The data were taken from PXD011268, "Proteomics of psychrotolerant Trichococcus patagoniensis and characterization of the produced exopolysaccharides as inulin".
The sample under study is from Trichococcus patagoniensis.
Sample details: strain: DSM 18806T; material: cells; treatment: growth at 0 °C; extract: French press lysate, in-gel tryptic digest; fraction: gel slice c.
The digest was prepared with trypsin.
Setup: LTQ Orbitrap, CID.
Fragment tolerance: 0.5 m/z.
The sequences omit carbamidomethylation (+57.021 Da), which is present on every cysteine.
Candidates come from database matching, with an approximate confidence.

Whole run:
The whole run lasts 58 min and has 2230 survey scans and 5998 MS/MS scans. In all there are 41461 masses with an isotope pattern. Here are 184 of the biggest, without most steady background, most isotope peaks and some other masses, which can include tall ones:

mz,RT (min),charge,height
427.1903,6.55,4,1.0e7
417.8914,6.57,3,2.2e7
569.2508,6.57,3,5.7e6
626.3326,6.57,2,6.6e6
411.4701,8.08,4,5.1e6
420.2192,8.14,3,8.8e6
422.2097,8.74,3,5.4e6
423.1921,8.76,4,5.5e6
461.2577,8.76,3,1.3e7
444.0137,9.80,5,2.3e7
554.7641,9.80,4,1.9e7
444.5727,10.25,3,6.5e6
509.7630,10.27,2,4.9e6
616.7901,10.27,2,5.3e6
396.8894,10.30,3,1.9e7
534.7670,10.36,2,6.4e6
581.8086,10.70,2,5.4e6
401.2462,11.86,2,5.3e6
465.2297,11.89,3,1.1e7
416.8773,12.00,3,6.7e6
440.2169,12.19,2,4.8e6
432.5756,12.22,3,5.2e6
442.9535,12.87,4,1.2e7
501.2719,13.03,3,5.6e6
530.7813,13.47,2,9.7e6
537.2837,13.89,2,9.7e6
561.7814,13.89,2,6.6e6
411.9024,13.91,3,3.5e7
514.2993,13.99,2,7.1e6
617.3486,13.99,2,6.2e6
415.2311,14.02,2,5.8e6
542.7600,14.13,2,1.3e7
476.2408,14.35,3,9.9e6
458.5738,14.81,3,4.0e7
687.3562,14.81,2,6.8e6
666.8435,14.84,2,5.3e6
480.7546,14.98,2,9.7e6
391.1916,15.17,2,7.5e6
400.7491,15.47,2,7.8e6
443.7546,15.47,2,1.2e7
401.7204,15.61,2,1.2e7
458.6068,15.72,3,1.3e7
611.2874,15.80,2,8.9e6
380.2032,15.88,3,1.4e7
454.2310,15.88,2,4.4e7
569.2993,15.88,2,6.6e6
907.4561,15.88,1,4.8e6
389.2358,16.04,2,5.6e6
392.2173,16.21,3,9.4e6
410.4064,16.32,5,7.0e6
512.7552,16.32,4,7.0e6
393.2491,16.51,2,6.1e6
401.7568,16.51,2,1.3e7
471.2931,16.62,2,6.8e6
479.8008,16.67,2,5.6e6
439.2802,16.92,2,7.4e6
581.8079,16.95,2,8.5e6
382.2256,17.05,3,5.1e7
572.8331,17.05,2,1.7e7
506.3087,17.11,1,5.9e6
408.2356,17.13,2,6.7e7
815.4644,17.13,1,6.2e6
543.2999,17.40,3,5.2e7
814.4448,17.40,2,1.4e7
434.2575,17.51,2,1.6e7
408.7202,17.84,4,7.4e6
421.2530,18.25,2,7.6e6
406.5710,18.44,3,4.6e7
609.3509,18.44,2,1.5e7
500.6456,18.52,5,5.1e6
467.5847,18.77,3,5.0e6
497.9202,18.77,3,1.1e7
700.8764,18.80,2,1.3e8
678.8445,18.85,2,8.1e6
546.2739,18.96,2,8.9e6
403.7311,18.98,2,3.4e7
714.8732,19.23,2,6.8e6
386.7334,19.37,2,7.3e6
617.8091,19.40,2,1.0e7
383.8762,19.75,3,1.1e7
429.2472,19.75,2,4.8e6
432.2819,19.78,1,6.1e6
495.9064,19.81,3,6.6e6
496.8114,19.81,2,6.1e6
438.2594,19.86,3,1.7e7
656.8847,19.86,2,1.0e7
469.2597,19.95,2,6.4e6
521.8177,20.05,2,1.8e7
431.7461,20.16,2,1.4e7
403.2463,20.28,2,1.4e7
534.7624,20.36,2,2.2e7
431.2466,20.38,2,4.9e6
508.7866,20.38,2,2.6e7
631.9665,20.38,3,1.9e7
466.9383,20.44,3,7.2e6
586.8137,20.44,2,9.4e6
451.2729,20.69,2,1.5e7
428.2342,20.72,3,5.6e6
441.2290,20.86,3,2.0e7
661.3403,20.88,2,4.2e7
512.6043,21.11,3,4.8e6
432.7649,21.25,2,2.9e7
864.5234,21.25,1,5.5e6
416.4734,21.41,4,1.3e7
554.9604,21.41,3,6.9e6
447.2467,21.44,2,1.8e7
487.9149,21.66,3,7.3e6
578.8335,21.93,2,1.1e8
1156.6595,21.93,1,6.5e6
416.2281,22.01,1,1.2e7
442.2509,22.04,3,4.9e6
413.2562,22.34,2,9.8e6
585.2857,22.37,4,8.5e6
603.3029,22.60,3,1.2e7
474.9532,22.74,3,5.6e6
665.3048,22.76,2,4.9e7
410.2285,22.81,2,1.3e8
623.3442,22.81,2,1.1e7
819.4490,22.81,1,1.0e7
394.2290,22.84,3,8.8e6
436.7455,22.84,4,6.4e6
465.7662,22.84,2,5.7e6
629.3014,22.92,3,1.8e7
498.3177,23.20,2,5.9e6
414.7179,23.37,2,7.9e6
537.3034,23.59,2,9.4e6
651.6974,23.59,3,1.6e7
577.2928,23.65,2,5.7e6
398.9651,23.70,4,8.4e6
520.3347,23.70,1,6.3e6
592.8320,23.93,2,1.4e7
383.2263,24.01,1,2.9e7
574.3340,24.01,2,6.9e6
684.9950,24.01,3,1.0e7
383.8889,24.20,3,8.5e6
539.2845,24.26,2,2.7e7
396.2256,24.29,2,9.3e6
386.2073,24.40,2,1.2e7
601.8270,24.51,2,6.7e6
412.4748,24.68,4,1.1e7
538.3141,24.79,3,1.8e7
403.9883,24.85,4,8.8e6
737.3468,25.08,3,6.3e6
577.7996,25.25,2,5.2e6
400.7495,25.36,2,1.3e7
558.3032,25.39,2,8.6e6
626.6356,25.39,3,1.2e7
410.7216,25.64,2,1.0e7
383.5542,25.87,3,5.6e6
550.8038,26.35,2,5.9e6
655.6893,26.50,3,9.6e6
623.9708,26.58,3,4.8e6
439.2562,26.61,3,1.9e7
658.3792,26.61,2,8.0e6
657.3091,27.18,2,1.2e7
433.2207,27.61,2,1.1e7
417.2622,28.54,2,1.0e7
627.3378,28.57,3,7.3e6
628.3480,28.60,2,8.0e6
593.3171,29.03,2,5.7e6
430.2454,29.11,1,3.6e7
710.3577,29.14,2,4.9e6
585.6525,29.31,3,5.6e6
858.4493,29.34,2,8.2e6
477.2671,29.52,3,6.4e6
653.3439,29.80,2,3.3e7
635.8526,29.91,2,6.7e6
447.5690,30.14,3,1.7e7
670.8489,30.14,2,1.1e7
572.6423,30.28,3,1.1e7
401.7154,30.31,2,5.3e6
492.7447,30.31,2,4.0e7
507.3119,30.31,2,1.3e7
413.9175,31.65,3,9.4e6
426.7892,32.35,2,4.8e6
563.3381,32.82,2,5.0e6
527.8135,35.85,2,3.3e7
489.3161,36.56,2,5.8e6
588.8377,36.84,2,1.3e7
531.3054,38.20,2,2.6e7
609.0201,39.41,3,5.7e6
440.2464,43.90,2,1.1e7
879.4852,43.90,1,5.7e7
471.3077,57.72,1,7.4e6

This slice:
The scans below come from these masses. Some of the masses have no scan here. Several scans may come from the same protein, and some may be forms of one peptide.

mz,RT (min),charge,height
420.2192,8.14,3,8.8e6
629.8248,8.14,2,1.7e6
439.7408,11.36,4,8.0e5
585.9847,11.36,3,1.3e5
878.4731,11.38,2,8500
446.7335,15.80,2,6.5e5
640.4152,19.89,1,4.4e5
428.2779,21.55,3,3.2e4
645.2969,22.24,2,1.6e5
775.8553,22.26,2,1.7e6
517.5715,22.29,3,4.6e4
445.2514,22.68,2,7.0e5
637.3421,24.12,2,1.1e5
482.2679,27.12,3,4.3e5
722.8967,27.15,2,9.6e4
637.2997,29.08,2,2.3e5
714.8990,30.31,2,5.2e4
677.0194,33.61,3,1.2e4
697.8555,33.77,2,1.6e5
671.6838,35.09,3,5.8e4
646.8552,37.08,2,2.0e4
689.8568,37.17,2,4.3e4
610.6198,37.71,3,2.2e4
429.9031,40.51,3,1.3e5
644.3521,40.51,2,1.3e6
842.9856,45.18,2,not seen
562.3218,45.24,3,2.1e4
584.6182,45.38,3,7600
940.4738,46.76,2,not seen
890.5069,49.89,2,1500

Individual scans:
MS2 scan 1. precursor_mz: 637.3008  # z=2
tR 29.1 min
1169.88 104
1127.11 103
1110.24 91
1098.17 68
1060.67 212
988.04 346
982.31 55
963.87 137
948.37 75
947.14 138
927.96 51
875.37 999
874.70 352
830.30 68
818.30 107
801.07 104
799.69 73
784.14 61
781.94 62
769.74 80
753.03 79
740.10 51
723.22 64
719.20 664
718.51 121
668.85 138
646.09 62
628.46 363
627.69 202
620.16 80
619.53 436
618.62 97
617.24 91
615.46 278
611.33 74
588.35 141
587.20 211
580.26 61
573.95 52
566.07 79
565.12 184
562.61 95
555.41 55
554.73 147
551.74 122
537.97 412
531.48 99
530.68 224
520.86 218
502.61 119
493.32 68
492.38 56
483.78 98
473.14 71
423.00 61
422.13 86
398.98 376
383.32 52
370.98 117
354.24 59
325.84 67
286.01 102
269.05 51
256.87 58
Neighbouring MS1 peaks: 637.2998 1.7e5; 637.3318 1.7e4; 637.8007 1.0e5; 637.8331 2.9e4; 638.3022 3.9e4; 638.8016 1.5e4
Marked peaks: 473.14 (y3 +YYK); 719.20 (y5 +MD); 818.30 (y6 +V); 875.37 (y7 +G); 988.04 (y8 +L); 551.74 (y9²⁺ +N); 580.26 (y10²⁺ +G); 286.01 (b3 +NGN); 398.98 (b4 +L); 555.41 (b6 +GV); 269.05 (b3-NH3); 784.14 (b8-NH3); 1110.24 (b10-NH3); 370.98 (a4); 628.46 (precursor-H2O²⁺)
Rank 1: NGNLGVMDYYK
Match probability: 99%

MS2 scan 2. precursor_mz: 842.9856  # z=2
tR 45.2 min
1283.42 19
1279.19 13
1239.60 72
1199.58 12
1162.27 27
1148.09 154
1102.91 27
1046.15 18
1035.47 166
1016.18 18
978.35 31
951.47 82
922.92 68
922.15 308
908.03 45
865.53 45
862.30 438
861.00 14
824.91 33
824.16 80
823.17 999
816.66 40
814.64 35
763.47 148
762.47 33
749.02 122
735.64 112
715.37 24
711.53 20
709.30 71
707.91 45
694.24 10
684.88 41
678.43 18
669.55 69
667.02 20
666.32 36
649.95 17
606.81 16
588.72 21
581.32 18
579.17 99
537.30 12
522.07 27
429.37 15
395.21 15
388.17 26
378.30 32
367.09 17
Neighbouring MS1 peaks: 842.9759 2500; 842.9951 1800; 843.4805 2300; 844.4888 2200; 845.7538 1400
Marked peaks: 522.07 (y4); 823.17 (y7 +PGM(+15.99)); 922.15 (y8 +V); 1035.47 (y9 +L); 667.02 (y12²⁺ +ALL); 715.37 (y13²⁺ +P); 763.47 (b8); 862.30 (b9 +V); 709.30 (y6-NH3); 824.16 (y7 isotope)
Rank 1: ALAPALLLVPGM(+15.99)SLM(+15.99)R
Match probability: 99%

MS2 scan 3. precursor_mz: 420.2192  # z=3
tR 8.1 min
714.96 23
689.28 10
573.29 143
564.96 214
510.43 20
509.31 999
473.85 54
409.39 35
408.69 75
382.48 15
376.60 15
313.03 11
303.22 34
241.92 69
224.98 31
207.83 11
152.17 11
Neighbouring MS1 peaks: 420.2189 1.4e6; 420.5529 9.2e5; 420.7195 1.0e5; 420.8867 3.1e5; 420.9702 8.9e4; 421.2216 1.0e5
Marked peaks: 303.22 (y2 +KR); 689.28 (y6); 409.39 (y7²⁺ +Q); 473.85 (y8²⁺ +E); 509.31 (y9²⁺ +A); 573.29 (y10²⁺ +Q); 241.92 (b2 +LQ); 564.96 (y10-NH3²⁺)
Rank 1: LQAEQAEADKR
Match probability: 99%

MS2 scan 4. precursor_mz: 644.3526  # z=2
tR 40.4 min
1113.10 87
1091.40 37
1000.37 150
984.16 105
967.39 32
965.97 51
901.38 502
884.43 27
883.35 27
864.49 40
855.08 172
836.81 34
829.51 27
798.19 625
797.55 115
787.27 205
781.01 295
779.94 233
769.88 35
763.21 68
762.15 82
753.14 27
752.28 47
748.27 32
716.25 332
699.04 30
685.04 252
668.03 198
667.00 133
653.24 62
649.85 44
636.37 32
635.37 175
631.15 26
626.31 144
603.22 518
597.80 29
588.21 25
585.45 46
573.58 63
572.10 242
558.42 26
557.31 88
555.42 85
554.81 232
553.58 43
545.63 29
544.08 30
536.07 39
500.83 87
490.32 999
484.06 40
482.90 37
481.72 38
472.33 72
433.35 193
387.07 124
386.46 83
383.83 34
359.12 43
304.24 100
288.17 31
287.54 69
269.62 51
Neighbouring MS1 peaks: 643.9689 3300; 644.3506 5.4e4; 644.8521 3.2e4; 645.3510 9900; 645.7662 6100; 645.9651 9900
Marked peaks: 304.24 (y2 +ER); 490.32 (y4 +GE); 603.22 (y5 +L); 716.25 (y6 +I); 787.27 (y7 +A); 901.38 (y8 +N); 1000.37 (y9 +V); 557.31 (y10²⁺ +L); 288.17 (b3 +SSL); 387.07 (b4 +V); 572.10 (b6 +NA); 685.04 (b7 +I); 798.19 (b8 +L); 984.16 (b10 +GE); 883.35 (y8-H2O); 884.43 (y8-NH3); 484.06 (b5-NH3); 967.39 (b10-NH3); 359.12 (a4); 500.83 (y9²⁺ or b5); 635.37 (precursor-H2O²⁺)
Rank 1: SSLVNAILGEER
Match probability: 99%

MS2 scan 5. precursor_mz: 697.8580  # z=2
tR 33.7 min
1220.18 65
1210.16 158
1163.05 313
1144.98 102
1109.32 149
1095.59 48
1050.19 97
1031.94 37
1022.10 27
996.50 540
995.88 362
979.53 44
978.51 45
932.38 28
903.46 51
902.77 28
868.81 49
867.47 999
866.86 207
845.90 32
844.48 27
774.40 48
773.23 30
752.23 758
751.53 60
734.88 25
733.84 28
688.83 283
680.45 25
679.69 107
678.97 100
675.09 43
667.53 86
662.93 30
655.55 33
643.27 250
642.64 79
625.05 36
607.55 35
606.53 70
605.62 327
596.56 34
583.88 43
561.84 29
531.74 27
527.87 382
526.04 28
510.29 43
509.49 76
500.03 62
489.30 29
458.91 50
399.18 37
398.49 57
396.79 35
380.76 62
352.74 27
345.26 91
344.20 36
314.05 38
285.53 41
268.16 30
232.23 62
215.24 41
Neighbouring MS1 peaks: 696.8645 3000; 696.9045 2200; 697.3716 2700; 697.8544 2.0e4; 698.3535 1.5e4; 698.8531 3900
Marked peaks: 345.26 (y3 +IGR); 752.23 (y6 +PYM(+15.99)); 867.47 (y7 +D); 996.50 (y8 +E); 1109.32 (y9 +L); 1210.16 (y10 +T); 605.62 (y10²⁺); 399.18 (b4); 527.87 (b5 +E); 643.27 (b6 +D); 903.46 (b8 +PY); 1050.19 (b9 +M(+15.99)); 268.16 (b3-H2O); 625.05 (b6-H2O); 500.03 (a5); 688.83 (precursor-H2O²⁺)
Rank 1: AITLEDPYM(+15.99)IGR
Match probability: 99%

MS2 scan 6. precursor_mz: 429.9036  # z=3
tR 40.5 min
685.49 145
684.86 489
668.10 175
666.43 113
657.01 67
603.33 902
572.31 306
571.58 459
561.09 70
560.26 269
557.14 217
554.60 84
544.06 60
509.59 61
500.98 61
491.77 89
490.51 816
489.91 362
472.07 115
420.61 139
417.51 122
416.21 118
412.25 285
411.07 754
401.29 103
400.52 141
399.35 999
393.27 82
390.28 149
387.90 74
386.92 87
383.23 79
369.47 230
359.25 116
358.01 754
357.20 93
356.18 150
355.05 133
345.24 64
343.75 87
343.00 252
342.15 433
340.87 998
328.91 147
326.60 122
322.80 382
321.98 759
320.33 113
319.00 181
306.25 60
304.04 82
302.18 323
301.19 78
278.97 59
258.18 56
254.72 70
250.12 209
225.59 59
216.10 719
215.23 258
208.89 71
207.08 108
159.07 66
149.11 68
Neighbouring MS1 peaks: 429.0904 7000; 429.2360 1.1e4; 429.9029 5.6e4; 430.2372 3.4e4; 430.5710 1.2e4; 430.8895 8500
Same neutral mass as scan 4, in a different charge state and at about the same time. Recurring here: that scan's b6, b7, y2, y4 and y5.
Marked peaks: 304.04 (y2 +ER); 490.51 (y4 +GE); 603.33 (y5 +L); 302.18 (y5²⁺); 500.98 (y9²⁺); 572.31 (b6); 685.49 (b7 +I); 416.21 (y3-NH3)
Rank 1: SSLVNAILGEER
Match probability: 99%

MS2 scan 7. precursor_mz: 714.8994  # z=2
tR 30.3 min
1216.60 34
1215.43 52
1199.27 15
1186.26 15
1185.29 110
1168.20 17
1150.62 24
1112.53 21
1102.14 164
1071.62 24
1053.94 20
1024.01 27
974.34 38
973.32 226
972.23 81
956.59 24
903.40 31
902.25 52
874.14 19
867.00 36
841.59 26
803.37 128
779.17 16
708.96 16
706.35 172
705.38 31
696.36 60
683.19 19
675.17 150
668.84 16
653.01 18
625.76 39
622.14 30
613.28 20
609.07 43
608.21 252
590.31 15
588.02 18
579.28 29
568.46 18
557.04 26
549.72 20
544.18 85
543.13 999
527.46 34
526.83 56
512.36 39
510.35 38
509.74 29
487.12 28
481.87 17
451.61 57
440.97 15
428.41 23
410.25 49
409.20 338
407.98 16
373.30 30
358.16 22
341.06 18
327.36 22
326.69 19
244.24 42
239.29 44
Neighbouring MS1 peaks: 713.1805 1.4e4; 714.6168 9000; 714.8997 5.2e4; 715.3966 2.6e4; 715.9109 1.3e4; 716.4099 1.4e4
Marked peaks: 358.16 (y3 +NPK); 675.17 (y6 +MSV); 803.37 (y7 +K); 902.25 (y8 +V); 451.61 (y8²⁺); 973.32 (y9 +A); 1102.14 (y10 +E); 1215.43 (y11 +L); 972.23 (b9); 1185.29 (b11 +VN); 543.13 (y10-H2O²⁺); 608.21 (b6-H2O or y11²⁺); 903.40 (y8 isotope); 974.34 (y9 isotope); 1186.26 (b11 isotope); 1216.60 (y11 isotope)
Rank 1: NVLEAVKMSVNPK
Match probability: 99%

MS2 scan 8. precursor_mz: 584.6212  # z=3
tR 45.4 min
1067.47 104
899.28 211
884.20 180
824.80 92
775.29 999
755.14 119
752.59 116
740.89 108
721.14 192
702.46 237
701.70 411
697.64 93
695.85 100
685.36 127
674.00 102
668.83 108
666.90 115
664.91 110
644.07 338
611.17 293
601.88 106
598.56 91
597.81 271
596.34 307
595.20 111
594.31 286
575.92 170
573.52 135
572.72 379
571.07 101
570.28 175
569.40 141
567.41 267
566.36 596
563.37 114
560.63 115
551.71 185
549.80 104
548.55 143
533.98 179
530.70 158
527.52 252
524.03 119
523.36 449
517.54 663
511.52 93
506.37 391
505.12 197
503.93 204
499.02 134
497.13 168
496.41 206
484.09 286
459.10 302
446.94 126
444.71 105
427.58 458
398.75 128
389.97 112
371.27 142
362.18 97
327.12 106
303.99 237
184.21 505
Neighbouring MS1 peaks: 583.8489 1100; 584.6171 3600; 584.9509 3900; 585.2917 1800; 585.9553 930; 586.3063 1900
Marked peaks: 427.58 (y7²⁺); 506.37 (y9²⁺ +GT); 644.07 (y11²⁺ +FE); 701.70 (y12²⁺ +D); 775.29 (y13²⁺ +F); 517.54 (y13³⁺); 899.28 (b8); 499.02 (b9²⁺ +P); 572.72 (b10²⁺ +F); 697.64 (b12²⁺ +HL); 594.31 (b5-H2O); 563.37 (b10-H2O²⁺); 595.20 (b5-H2O isotope)
Rank 1: DSFDFEGTPFHLIAR
Match probability: 99%

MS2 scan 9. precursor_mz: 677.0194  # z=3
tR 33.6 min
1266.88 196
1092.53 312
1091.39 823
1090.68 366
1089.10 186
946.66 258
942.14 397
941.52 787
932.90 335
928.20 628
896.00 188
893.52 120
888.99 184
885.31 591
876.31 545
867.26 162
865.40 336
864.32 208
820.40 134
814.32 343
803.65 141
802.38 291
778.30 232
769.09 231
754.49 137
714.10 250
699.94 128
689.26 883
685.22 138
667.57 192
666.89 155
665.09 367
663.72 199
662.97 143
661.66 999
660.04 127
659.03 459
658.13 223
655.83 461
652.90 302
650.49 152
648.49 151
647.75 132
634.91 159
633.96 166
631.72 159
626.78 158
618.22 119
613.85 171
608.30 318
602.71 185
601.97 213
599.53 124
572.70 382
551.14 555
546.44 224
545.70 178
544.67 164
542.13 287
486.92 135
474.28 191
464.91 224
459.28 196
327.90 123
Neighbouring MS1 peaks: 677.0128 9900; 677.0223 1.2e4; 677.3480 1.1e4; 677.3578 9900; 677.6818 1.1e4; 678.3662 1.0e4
Marked peaks: 474.28 (y4); 689.26 (y6 +SQ); 802.38 (y7 +I); 551.14 (y10²⁺ +PDS); 608.30 (y11²⁺ +N); 941.52 (y17²⁺); 685.22 (b6); 814.32 (b7 +E); 928.20 (b8 +N); 464.91 (b8²⁺); 714.10 (b13²⁺); 778.30 (b14²⁺ +Q); 885.31 (b16²⁺ +TI); 942.14 (b17²⁺ +L); 876.31 (b16-H2O²⁺)
Rank 1: M(+15.99)HTSVLENPDSISQTILK
Match probability: 99%

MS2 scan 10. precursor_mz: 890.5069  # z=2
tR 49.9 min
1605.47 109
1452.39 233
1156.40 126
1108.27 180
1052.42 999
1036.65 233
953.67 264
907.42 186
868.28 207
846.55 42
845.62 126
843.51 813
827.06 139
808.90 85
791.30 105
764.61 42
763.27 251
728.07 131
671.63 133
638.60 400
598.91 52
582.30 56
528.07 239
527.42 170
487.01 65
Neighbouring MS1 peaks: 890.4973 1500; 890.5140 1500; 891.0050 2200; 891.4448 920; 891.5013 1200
Marked peaks: 1052.42 (y10); 1452.39 (y14); 791.30 (y15²⁺ +E); 528.07 (b5); 598.91 (b6 +A); 728.07 (b7 +E); 827.06 (b8 +V); 1108.27 (b11 +PLA); 1605.47 (b16); 582.30 (y11-H2O²⁺)
Rank 1: VVEAEAEVPLALAEALR
Match probability: 90%

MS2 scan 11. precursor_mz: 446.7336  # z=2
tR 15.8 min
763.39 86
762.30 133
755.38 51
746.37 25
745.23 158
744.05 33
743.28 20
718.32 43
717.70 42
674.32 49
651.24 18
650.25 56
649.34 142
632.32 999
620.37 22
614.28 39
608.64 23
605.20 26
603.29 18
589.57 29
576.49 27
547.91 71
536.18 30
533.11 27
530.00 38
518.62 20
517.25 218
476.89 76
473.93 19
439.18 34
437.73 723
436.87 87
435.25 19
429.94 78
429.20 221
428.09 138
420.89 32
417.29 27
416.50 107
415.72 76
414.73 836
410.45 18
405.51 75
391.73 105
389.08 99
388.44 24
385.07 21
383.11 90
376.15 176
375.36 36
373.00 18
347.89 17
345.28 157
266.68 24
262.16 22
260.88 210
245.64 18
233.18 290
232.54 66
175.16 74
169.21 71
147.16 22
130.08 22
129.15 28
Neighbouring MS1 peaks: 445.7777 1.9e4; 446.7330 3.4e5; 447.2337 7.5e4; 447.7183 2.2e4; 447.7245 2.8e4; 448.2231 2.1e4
Marked peaks: 175.16 (y1 +R); 345.28 (y3 +GI); 517.25 (y5 +TA); 632.32 (y6 +D); 745.23 (y7 +I); 260.88 (b2 +M(+15.99)I); 376.15 (b3 +D); 605.20 (b6 +TAG); 718.32 (b7 +I); 614.28 (y6-H2O); 233.18 (a2); 437.73 (precursor-H2O²⁺); 746.37 (y7 isotope)
Rank 1: M(+15.99)IDTAGIR
Match probability: 99%

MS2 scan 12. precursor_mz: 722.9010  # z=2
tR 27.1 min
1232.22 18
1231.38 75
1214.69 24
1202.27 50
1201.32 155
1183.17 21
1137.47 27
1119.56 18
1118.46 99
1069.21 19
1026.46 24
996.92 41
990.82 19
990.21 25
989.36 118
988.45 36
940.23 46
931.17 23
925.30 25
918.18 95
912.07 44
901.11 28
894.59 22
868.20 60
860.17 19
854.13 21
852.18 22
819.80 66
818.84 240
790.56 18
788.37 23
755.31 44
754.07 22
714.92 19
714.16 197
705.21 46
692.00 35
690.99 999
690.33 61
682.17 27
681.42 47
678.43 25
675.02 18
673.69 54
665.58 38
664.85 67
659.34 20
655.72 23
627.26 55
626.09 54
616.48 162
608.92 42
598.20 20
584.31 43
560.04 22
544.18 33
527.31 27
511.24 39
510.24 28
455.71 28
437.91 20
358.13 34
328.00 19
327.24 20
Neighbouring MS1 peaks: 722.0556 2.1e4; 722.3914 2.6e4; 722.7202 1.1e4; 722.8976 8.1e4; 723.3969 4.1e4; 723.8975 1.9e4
Compared with scan 7, this peptide measures about 16.00 Da heavier. Recurring here: that scan's y3. Moved by the same mass: scan 7's b9 to 988.45, b11 to 1201.32, y6 to 690.99, y8 to 918.18, y9 to 989.36.
Marked peaks: 358.13 (y3 +NPK); 690.99 (y6 +M(+15.99)SV); 918.18 (y8 +VK); 989.36 (y9 +A); 1118.46 (y10 +E); 1231.38 (y11 +L); 616.48 (y11²⁺); 626.09 (b6); 754.07 (b7 +K); 988.45 (b9 +M(+15.99)S); 1201.32 (b11 +VN); 437.91 (b4-H2O); 692.00 (y6 isotope); 990.21 (y9 isotope); 1119.56 (y10 isotope); 1202.27 (b11 isotope); 1232.22 (y11 isotope)
Rank 1: NVLEAVKM(+15.99)SVNPK
Match probability: 99%

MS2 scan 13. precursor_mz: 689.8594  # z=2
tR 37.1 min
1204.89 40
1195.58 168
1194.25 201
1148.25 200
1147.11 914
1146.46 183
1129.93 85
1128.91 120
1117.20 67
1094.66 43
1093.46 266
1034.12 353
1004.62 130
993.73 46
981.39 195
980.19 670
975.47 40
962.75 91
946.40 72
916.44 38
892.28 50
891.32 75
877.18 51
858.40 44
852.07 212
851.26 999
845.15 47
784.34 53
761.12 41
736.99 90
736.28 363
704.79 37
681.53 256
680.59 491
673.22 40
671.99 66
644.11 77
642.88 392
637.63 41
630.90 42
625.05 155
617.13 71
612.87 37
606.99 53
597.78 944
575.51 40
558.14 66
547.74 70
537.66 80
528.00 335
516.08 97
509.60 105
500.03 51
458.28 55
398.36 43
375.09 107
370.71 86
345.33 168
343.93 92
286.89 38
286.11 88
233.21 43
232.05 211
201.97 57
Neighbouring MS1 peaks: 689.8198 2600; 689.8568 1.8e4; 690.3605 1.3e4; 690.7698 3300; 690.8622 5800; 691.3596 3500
Against scan 5, this peptide measures about 16.00 Da lighter. Shared peaks include scan 5's b5 and b6. Moved by the same mass: scan 5's b9 to 1034.12, y6 to 736.28, y7 to 851.26, y8 to 980.19, y9 to 1093.46.
Marked peaks: 232.05 (y2 +GR); 736.28 (y6); 851.26 (y7 +D); 980.19 (y8 +E); 1093.46 (y9 +L); 1194.25 (y10 +T); 597.78 (y10²⁺); 286.11 (b3 +AIT); 528.00 (b5 +LE); 642.88 (b6 +D); 1034.12 (b9 +PYM); 1147.11 (b10 +I); 625.05 (b6-H2O); 500.03 (a5); 680.59 (precursor-H2O²⁺); 852.07 (y7 isotope); 1148.25 (b10 isotope)
Rank 1: AITLEDPYMIGR
Match probability: 99%

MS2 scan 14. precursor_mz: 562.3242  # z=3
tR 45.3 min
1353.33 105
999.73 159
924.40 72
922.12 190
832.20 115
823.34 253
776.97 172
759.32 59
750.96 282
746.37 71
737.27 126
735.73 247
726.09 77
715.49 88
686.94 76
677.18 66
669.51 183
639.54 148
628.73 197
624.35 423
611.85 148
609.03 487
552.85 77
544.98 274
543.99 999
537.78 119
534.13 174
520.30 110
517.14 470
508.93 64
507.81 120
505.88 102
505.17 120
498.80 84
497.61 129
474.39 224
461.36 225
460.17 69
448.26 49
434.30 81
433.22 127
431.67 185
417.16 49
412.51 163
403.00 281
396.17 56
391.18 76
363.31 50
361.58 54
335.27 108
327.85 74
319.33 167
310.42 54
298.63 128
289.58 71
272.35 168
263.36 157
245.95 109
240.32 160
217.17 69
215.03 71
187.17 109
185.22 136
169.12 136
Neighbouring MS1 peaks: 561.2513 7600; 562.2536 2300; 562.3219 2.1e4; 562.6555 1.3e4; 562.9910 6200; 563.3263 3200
Marked peaks: 669.51 (y5); 726.09 (y6 +G); 823.34 (y7 +P); 412.51 (y7²⁺); 715.49 (y13²⁺); 750.96 (y14²⁺ +A); 185.22 (b2 +AL); 431.67 (b9²⁺); 417.16 (y3-H2O); 505.17 (y4-NH3); 396.17 (a5); 335.27 (b4-H2O or y5²⁺)
Rank 1: ALAPALLLVPGM(+15.99)SLM(+15.99)R
Match probability: 90%

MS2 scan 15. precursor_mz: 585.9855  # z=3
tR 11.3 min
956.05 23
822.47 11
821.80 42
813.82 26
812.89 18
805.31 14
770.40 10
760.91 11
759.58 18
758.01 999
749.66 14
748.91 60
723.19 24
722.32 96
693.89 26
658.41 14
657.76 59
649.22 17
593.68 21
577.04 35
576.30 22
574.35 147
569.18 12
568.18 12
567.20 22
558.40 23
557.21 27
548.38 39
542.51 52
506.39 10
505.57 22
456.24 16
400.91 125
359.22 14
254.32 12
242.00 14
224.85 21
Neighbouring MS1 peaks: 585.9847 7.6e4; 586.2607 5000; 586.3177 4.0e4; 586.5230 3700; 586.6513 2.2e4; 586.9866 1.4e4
Relative to scan 3, the neutral mass is about 497.30 Da heavier. Shifted by that mass, divided by the ion's charge: that scan's y7²⁺ to 657.76 (y12²⁺ here), y8²⁺ to 722.32 (y13²⁺ here), y9²⁺ to 758.01 (y14²⁺ here), y10²⁺ to 821.80 (y15²⁺ here).
Marked peaks: 400.91 (y7²⁺); 657.76 (y12²⁺); 722.32 (y13²⁺ +E); 758.01 (y14²⁺ +A); 821.80 (y15²⁺ +Q); 548.38 (y15³⁺); 748.91 (y14-H2O²⁺)
Rank 1: LQAEQAEADKRVAQAK
Match probability: 99%

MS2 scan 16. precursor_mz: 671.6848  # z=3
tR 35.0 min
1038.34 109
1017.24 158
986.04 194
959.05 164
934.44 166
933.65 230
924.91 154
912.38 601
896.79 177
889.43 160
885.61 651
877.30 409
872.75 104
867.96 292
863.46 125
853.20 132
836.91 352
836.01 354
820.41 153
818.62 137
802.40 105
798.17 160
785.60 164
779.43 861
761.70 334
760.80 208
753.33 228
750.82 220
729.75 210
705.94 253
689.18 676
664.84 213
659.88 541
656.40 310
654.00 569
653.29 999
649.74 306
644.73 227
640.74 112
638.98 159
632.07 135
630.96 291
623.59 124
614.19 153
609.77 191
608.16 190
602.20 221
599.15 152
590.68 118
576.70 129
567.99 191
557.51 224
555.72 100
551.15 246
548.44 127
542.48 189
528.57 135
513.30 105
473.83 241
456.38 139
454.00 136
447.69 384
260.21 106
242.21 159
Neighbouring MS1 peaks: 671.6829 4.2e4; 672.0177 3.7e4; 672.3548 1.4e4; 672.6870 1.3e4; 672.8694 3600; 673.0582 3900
Against scan 9, the neutral mass is about 16.00 Da lighter. The peaks in common include scan 9's y6, y7, y10²⁺ and y11²⁺. Moved by the same mass, divided by the ion's charge: scan 9's b7 to 798.17, b8 to 912.38, b16²⁺ to 877.30.
Marked peaks: 260.21 (y2 +LK); 602.20 (y5 +QTI); 689.18 (y6 +S); 802.40 (y7 +I); 889.43 (y8 +S); 551.15 (y10²⁺ +PD); 608.16 (y11²⁺ +N); 779.43 (y14²⁺ +VLE); 872.75 (y16²⁺ +TS); 798.17 (b7); 912.38 (b8 +N); 877.30 (b16²⁺)
Rank 1: MHTSVLENPDSISQTILK
Match probability: 99%

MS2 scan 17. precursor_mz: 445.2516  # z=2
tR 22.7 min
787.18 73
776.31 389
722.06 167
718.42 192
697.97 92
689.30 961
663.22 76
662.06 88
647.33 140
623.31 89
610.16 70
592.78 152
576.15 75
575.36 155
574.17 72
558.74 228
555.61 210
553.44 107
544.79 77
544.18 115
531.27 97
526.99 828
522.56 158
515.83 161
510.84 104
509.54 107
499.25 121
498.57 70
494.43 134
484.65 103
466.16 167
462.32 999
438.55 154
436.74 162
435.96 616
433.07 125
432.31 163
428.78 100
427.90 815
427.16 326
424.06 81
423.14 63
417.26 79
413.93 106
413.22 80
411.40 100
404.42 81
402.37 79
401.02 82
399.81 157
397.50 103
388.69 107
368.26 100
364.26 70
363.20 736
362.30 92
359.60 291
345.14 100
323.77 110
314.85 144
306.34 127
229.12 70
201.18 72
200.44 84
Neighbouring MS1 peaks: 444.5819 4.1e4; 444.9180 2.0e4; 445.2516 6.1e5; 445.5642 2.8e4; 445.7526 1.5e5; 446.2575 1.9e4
Marked peaks: 363.20 (y3 +GMR); 462.32 (y4 +V); 575.36 (y5 +L); 689.30 (y6 +N); 776.31 (y7 +S); 388.69 (y7²⁺); 201.18 (b2 +IS); 526.99 (b5 +NLV); 345.14 (y3-H2O or y6²⁺); 435.96 (precursor-H2O²⁺); 364.26 (y3 isotope)
Rank 1: ISNLVGMR
Match probability: 99%

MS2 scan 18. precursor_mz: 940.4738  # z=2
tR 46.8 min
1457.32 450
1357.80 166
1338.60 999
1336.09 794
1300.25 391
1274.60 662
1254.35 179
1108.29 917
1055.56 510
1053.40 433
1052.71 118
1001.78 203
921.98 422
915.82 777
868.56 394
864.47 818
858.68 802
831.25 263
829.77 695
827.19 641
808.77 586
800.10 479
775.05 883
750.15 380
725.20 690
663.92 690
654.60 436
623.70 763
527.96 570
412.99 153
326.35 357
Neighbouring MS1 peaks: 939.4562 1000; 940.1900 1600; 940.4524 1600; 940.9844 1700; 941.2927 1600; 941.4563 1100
Marked peaks: none
Rank 1: unassigned

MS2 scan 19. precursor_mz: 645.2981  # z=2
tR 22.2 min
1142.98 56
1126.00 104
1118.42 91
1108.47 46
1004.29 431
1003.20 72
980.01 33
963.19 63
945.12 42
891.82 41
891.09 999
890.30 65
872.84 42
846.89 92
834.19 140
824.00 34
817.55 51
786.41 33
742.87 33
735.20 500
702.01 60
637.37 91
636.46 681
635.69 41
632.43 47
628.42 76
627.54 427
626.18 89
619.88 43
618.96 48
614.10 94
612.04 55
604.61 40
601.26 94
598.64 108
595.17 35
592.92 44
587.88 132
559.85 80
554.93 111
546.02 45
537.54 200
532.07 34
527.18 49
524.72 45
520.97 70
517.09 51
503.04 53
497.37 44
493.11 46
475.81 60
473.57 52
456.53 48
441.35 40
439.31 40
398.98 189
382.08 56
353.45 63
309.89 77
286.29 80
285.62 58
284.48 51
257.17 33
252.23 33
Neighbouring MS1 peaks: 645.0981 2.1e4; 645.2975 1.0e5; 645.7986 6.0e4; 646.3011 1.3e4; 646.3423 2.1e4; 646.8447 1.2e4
Compared with scan 1, this peptide measures about 15.99 Da heavier. The peaks in common include that scan's b4 and b6. Shifted by that mass: scan 1's y5 to 735.20, y6 to 834.19, y7 to 891.09, y8 to 1004.29.
Marked peaks: 309.89 (y2 +YK); 587.88 (y4 +DY); 735.20 (y5 +M(+15.99)); 834.19 (y6 +V); 891.09 (y7 +G); 1004.29 (y8 +L); 1118.42 (y9 +N); 398.98 (b4); 554.93 (b6 +GV); 702.01 (b7 +M(+15.99)); 382.08 (b4-NH3); 963.19 (b9-NH3); 636.46 (precursor-H2O²⁺)
Rank 1: NGNLGVM(+15.99)DYYK
Match probability: 99%

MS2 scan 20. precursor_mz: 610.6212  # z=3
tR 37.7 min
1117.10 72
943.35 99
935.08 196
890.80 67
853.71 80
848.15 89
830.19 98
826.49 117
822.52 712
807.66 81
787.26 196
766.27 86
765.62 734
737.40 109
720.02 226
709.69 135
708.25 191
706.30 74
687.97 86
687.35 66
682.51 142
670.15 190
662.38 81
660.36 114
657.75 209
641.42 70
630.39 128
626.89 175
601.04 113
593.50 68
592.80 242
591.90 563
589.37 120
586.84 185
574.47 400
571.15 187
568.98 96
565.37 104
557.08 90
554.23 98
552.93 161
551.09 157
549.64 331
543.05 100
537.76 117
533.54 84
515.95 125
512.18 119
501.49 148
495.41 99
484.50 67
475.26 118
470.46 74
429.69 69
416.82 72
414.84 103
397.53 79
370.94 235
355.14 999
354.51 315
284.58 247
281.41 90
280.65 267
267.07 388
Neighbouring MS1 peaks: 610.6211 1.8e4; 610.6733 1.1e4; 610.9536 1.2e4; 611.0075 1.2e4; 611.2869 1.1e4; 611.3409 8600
Marked peaks: 354.51 (y6²⁺); 657.75 (y11²⁺); 708.25 (y12²⁺ +T); 765.62 (y13²⁺ +D); 626.89 (b11²⁺); 822.52 (y7 or y14²⁺)
Rank 1: DAIDTMFVDDEGAKFR
Match probability: 90%

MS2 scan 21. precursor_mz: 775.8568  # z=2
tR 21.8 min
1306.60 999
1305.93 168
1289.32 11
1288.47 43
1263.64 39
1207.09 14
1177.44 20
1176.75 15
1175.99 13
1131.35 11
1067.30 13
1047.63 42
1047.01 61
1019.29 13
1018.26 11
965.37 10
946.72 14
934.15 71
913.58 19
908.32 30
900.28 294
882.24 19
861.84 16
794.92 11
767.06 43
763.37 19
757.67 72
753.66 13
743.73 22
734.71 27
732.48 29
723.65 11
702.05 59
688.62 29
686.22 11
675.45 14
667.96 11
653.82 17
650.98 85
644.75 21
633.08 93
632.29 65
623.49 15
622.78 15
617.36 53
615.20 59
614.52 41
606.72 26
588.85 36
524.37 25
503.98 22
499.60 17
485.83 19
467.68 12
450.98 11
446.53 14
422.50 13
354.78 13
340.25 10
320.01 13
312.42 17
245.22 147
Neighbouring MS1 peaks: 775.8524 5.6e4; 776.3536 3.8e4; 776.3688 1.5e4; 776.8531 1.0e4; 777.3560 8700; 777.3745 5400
Marked peaks: 245.22 (y2 +PE); 617.36 (y5 +RSE); 900.28 (y8 +PAD); 1047.63 (y9 +F); 524.37 (y9²⁺); 588.85 (y10²⁺ +E); 1263.64 (y11 +S); 632.29 (y11²⁺); 650.98 (b6); 1177.44 (b11); 1306.60 (b12 +E); 1288.47 (b12-H2O); 767.06 (precursor-H2O²⁺); 1289.32 (b12-H2O isotope)
Rank 1: SSISEFPADRSEPE
Match probability: 99%

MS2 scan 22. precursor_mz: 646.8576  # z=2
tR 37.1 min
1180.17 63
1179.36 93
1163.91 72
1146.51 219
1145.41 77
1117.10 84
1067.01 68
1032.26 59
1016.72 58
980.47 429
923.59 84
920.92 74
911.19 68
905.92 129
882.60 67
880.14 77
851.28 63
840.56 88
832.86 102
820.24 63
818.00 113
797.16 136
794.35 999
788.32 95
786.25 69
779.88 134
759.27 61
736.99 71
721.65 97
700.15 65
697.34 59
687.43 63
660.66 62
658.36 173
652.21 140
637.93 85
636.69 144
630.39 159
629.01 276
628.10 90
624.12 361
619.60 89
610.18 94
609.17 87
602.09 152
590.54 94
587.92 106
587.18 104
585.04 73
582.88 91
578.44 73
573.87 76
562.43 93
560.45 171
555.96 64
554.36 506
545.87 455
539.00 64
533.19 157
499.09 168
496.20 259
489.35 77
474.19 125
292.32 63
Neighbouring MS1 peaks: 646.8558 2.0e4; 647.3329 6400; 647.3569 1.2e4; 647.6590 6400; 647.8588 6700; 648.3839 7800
Marked peaks: 496.20 (y4); 624.12 (y5 +Q); 794.35 (y7 +GL); 980.47 (y8 +W); 499.09 (b4); 1146.51 (b10); 545.87 (y9-H2O²⁺); 652.21 (b6-NH3)
Rank 1: IAQWGLQTFTK
Match probability: 99%

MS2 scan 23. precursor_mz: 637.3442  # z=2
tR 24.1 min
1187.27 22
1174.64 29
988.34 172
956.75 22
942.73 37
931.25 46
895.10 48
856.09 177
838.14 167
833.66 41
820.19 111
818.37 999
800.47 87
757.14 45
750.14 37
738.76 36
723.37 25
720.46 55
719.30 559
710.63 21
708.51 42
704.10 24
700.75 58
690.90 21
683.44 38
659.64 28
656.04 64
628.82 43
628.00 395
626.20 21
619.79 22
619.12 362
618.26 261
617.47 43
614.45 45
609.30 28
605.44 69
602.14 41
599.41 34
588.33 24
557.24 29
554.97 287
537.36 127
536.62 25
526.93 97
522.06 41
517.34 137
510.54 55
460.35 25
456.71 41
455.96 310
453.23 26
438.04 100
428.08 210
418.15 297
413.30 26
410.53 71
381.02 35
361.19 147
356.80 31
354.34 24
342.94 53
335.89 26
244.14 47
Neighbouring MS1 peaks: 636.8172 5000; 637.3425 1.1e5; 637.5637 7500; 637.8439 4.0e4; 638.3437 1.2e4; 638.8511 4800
Marked peaks: 361.19 (y3 +S(+27.99)AR); 418.15 (y4 +G); 517.34 (y5 +V); 618.26 (y6 +T); 719.30 (y7 +T); 818.37 (y8 +V); 988.34 (y10 +GI); 1174.64 (y12 +GE); 455.96 (b5); 554.97 (b6 +V); 800.47 (y8-H2O); 438.04 (b5-H2O); 537.36 (b6-H2O); 428.08 (a5); 628.00 (precursor-H2O²⁺); 720.46 (y7 isotope)
Rank 1: VGEGIVTTVGS(+27.99)AR
Match probability: 85%
Other candidates: anything else, probability 15%

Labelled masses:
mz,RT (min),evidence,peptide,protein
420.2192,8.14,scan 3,LQAEQAEADKR,floA
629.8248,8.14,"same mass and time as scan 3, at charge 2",LQAEQAEADKR,floA
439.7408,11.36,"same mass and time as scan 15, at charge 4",LQAEQAEADKRVAQAK,floA
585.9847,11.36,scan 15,LQAEQAEADKRVAQAK,floA
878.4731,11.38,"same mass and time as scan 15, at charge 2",LQAEQAEADKRVAQAK,floA
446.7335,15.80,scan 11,M(+15.99)IDTAGIR,der
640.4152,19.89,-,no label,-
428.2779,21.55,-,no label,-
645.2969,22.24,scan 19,NGNLGVM(+15.99)DYYK,floA
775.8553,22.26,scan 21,SSISEFPADRSEPE,floA
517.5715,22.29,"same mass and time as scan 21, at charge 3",SSISEFPADRSEPE,floA
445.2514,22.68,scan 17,ISNLVGMR,floA
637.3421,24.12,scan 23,VGEGIVTTVGS(+27.99)AR,floA
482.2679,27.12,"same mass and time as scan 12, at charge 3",NVLEAVKM(+15.99)SVNPK,floA
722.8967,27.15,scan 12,NVLEAVKM(+15.99)SVNPK,floA
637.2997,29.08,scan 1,NGNLGVMDYYK,floA
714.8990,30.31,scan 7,NVLEAVKMSVNPK,floA
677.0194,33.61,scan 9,M(+15.99)HTSVLENPDSISQTILK,floA
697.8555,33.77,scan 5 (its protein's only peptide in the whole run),AITLEDPYM(+15.99)IGR,deoB (rests on one peptide)
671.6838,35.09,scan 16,MHTSVLENPDSISQTILK,floA
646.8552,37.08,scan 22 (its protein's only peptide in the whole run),IAQWGLQTFTK,murT (rests on one peptide)
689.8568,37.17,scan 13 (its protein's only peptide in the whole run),AITLEDPYMIGR,deoB (rests on one peptide)
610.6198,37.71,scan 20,DAIDTMFVDDEGAKFR,der
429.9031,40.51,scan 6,SSLVNAILGEER,der
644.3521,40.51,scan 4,SSLVNAILGEER,der
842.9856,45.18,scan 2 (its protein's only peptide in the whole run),ALAPALLLVPGM(+15.99)SLM(+15.99)R,O-antigen/teichoic acid export membrane protein (A0A2T5IKN8) (rests on one peptide)
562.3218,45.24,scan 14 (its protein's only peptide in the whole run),ALAPALLLVPGM(+15.99)SLM(+15.99)R,O-antigen/teichoic acid export membrane protein (A0A2T5IKN8) (rests on one peptide)
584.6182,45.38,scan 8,DSFDFEGTPFHLIAR,der
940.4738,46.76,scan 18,no label,-
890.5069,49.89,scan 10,VVEAEAEVPLALAEALR,floA

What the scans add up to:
- Scans 1, 3, 7, 9, 10, 12, 15, 16, 17, 19, 21 and 23: 9 peptides of Flotillin-like protein FloA (floA, A0A2T5IAC3). These scans cover residues 43-50, 119-131, 176-206, 235-250, 276-303 and 315-328 of its 328 residues.
- Scans 4, 6, 8, 11 and 20: 4 peptides of GTPase Der (der, A0A2T5ILJ8). These scans cover residues 189-200, 212-235 and 420-434 of its 437 residues.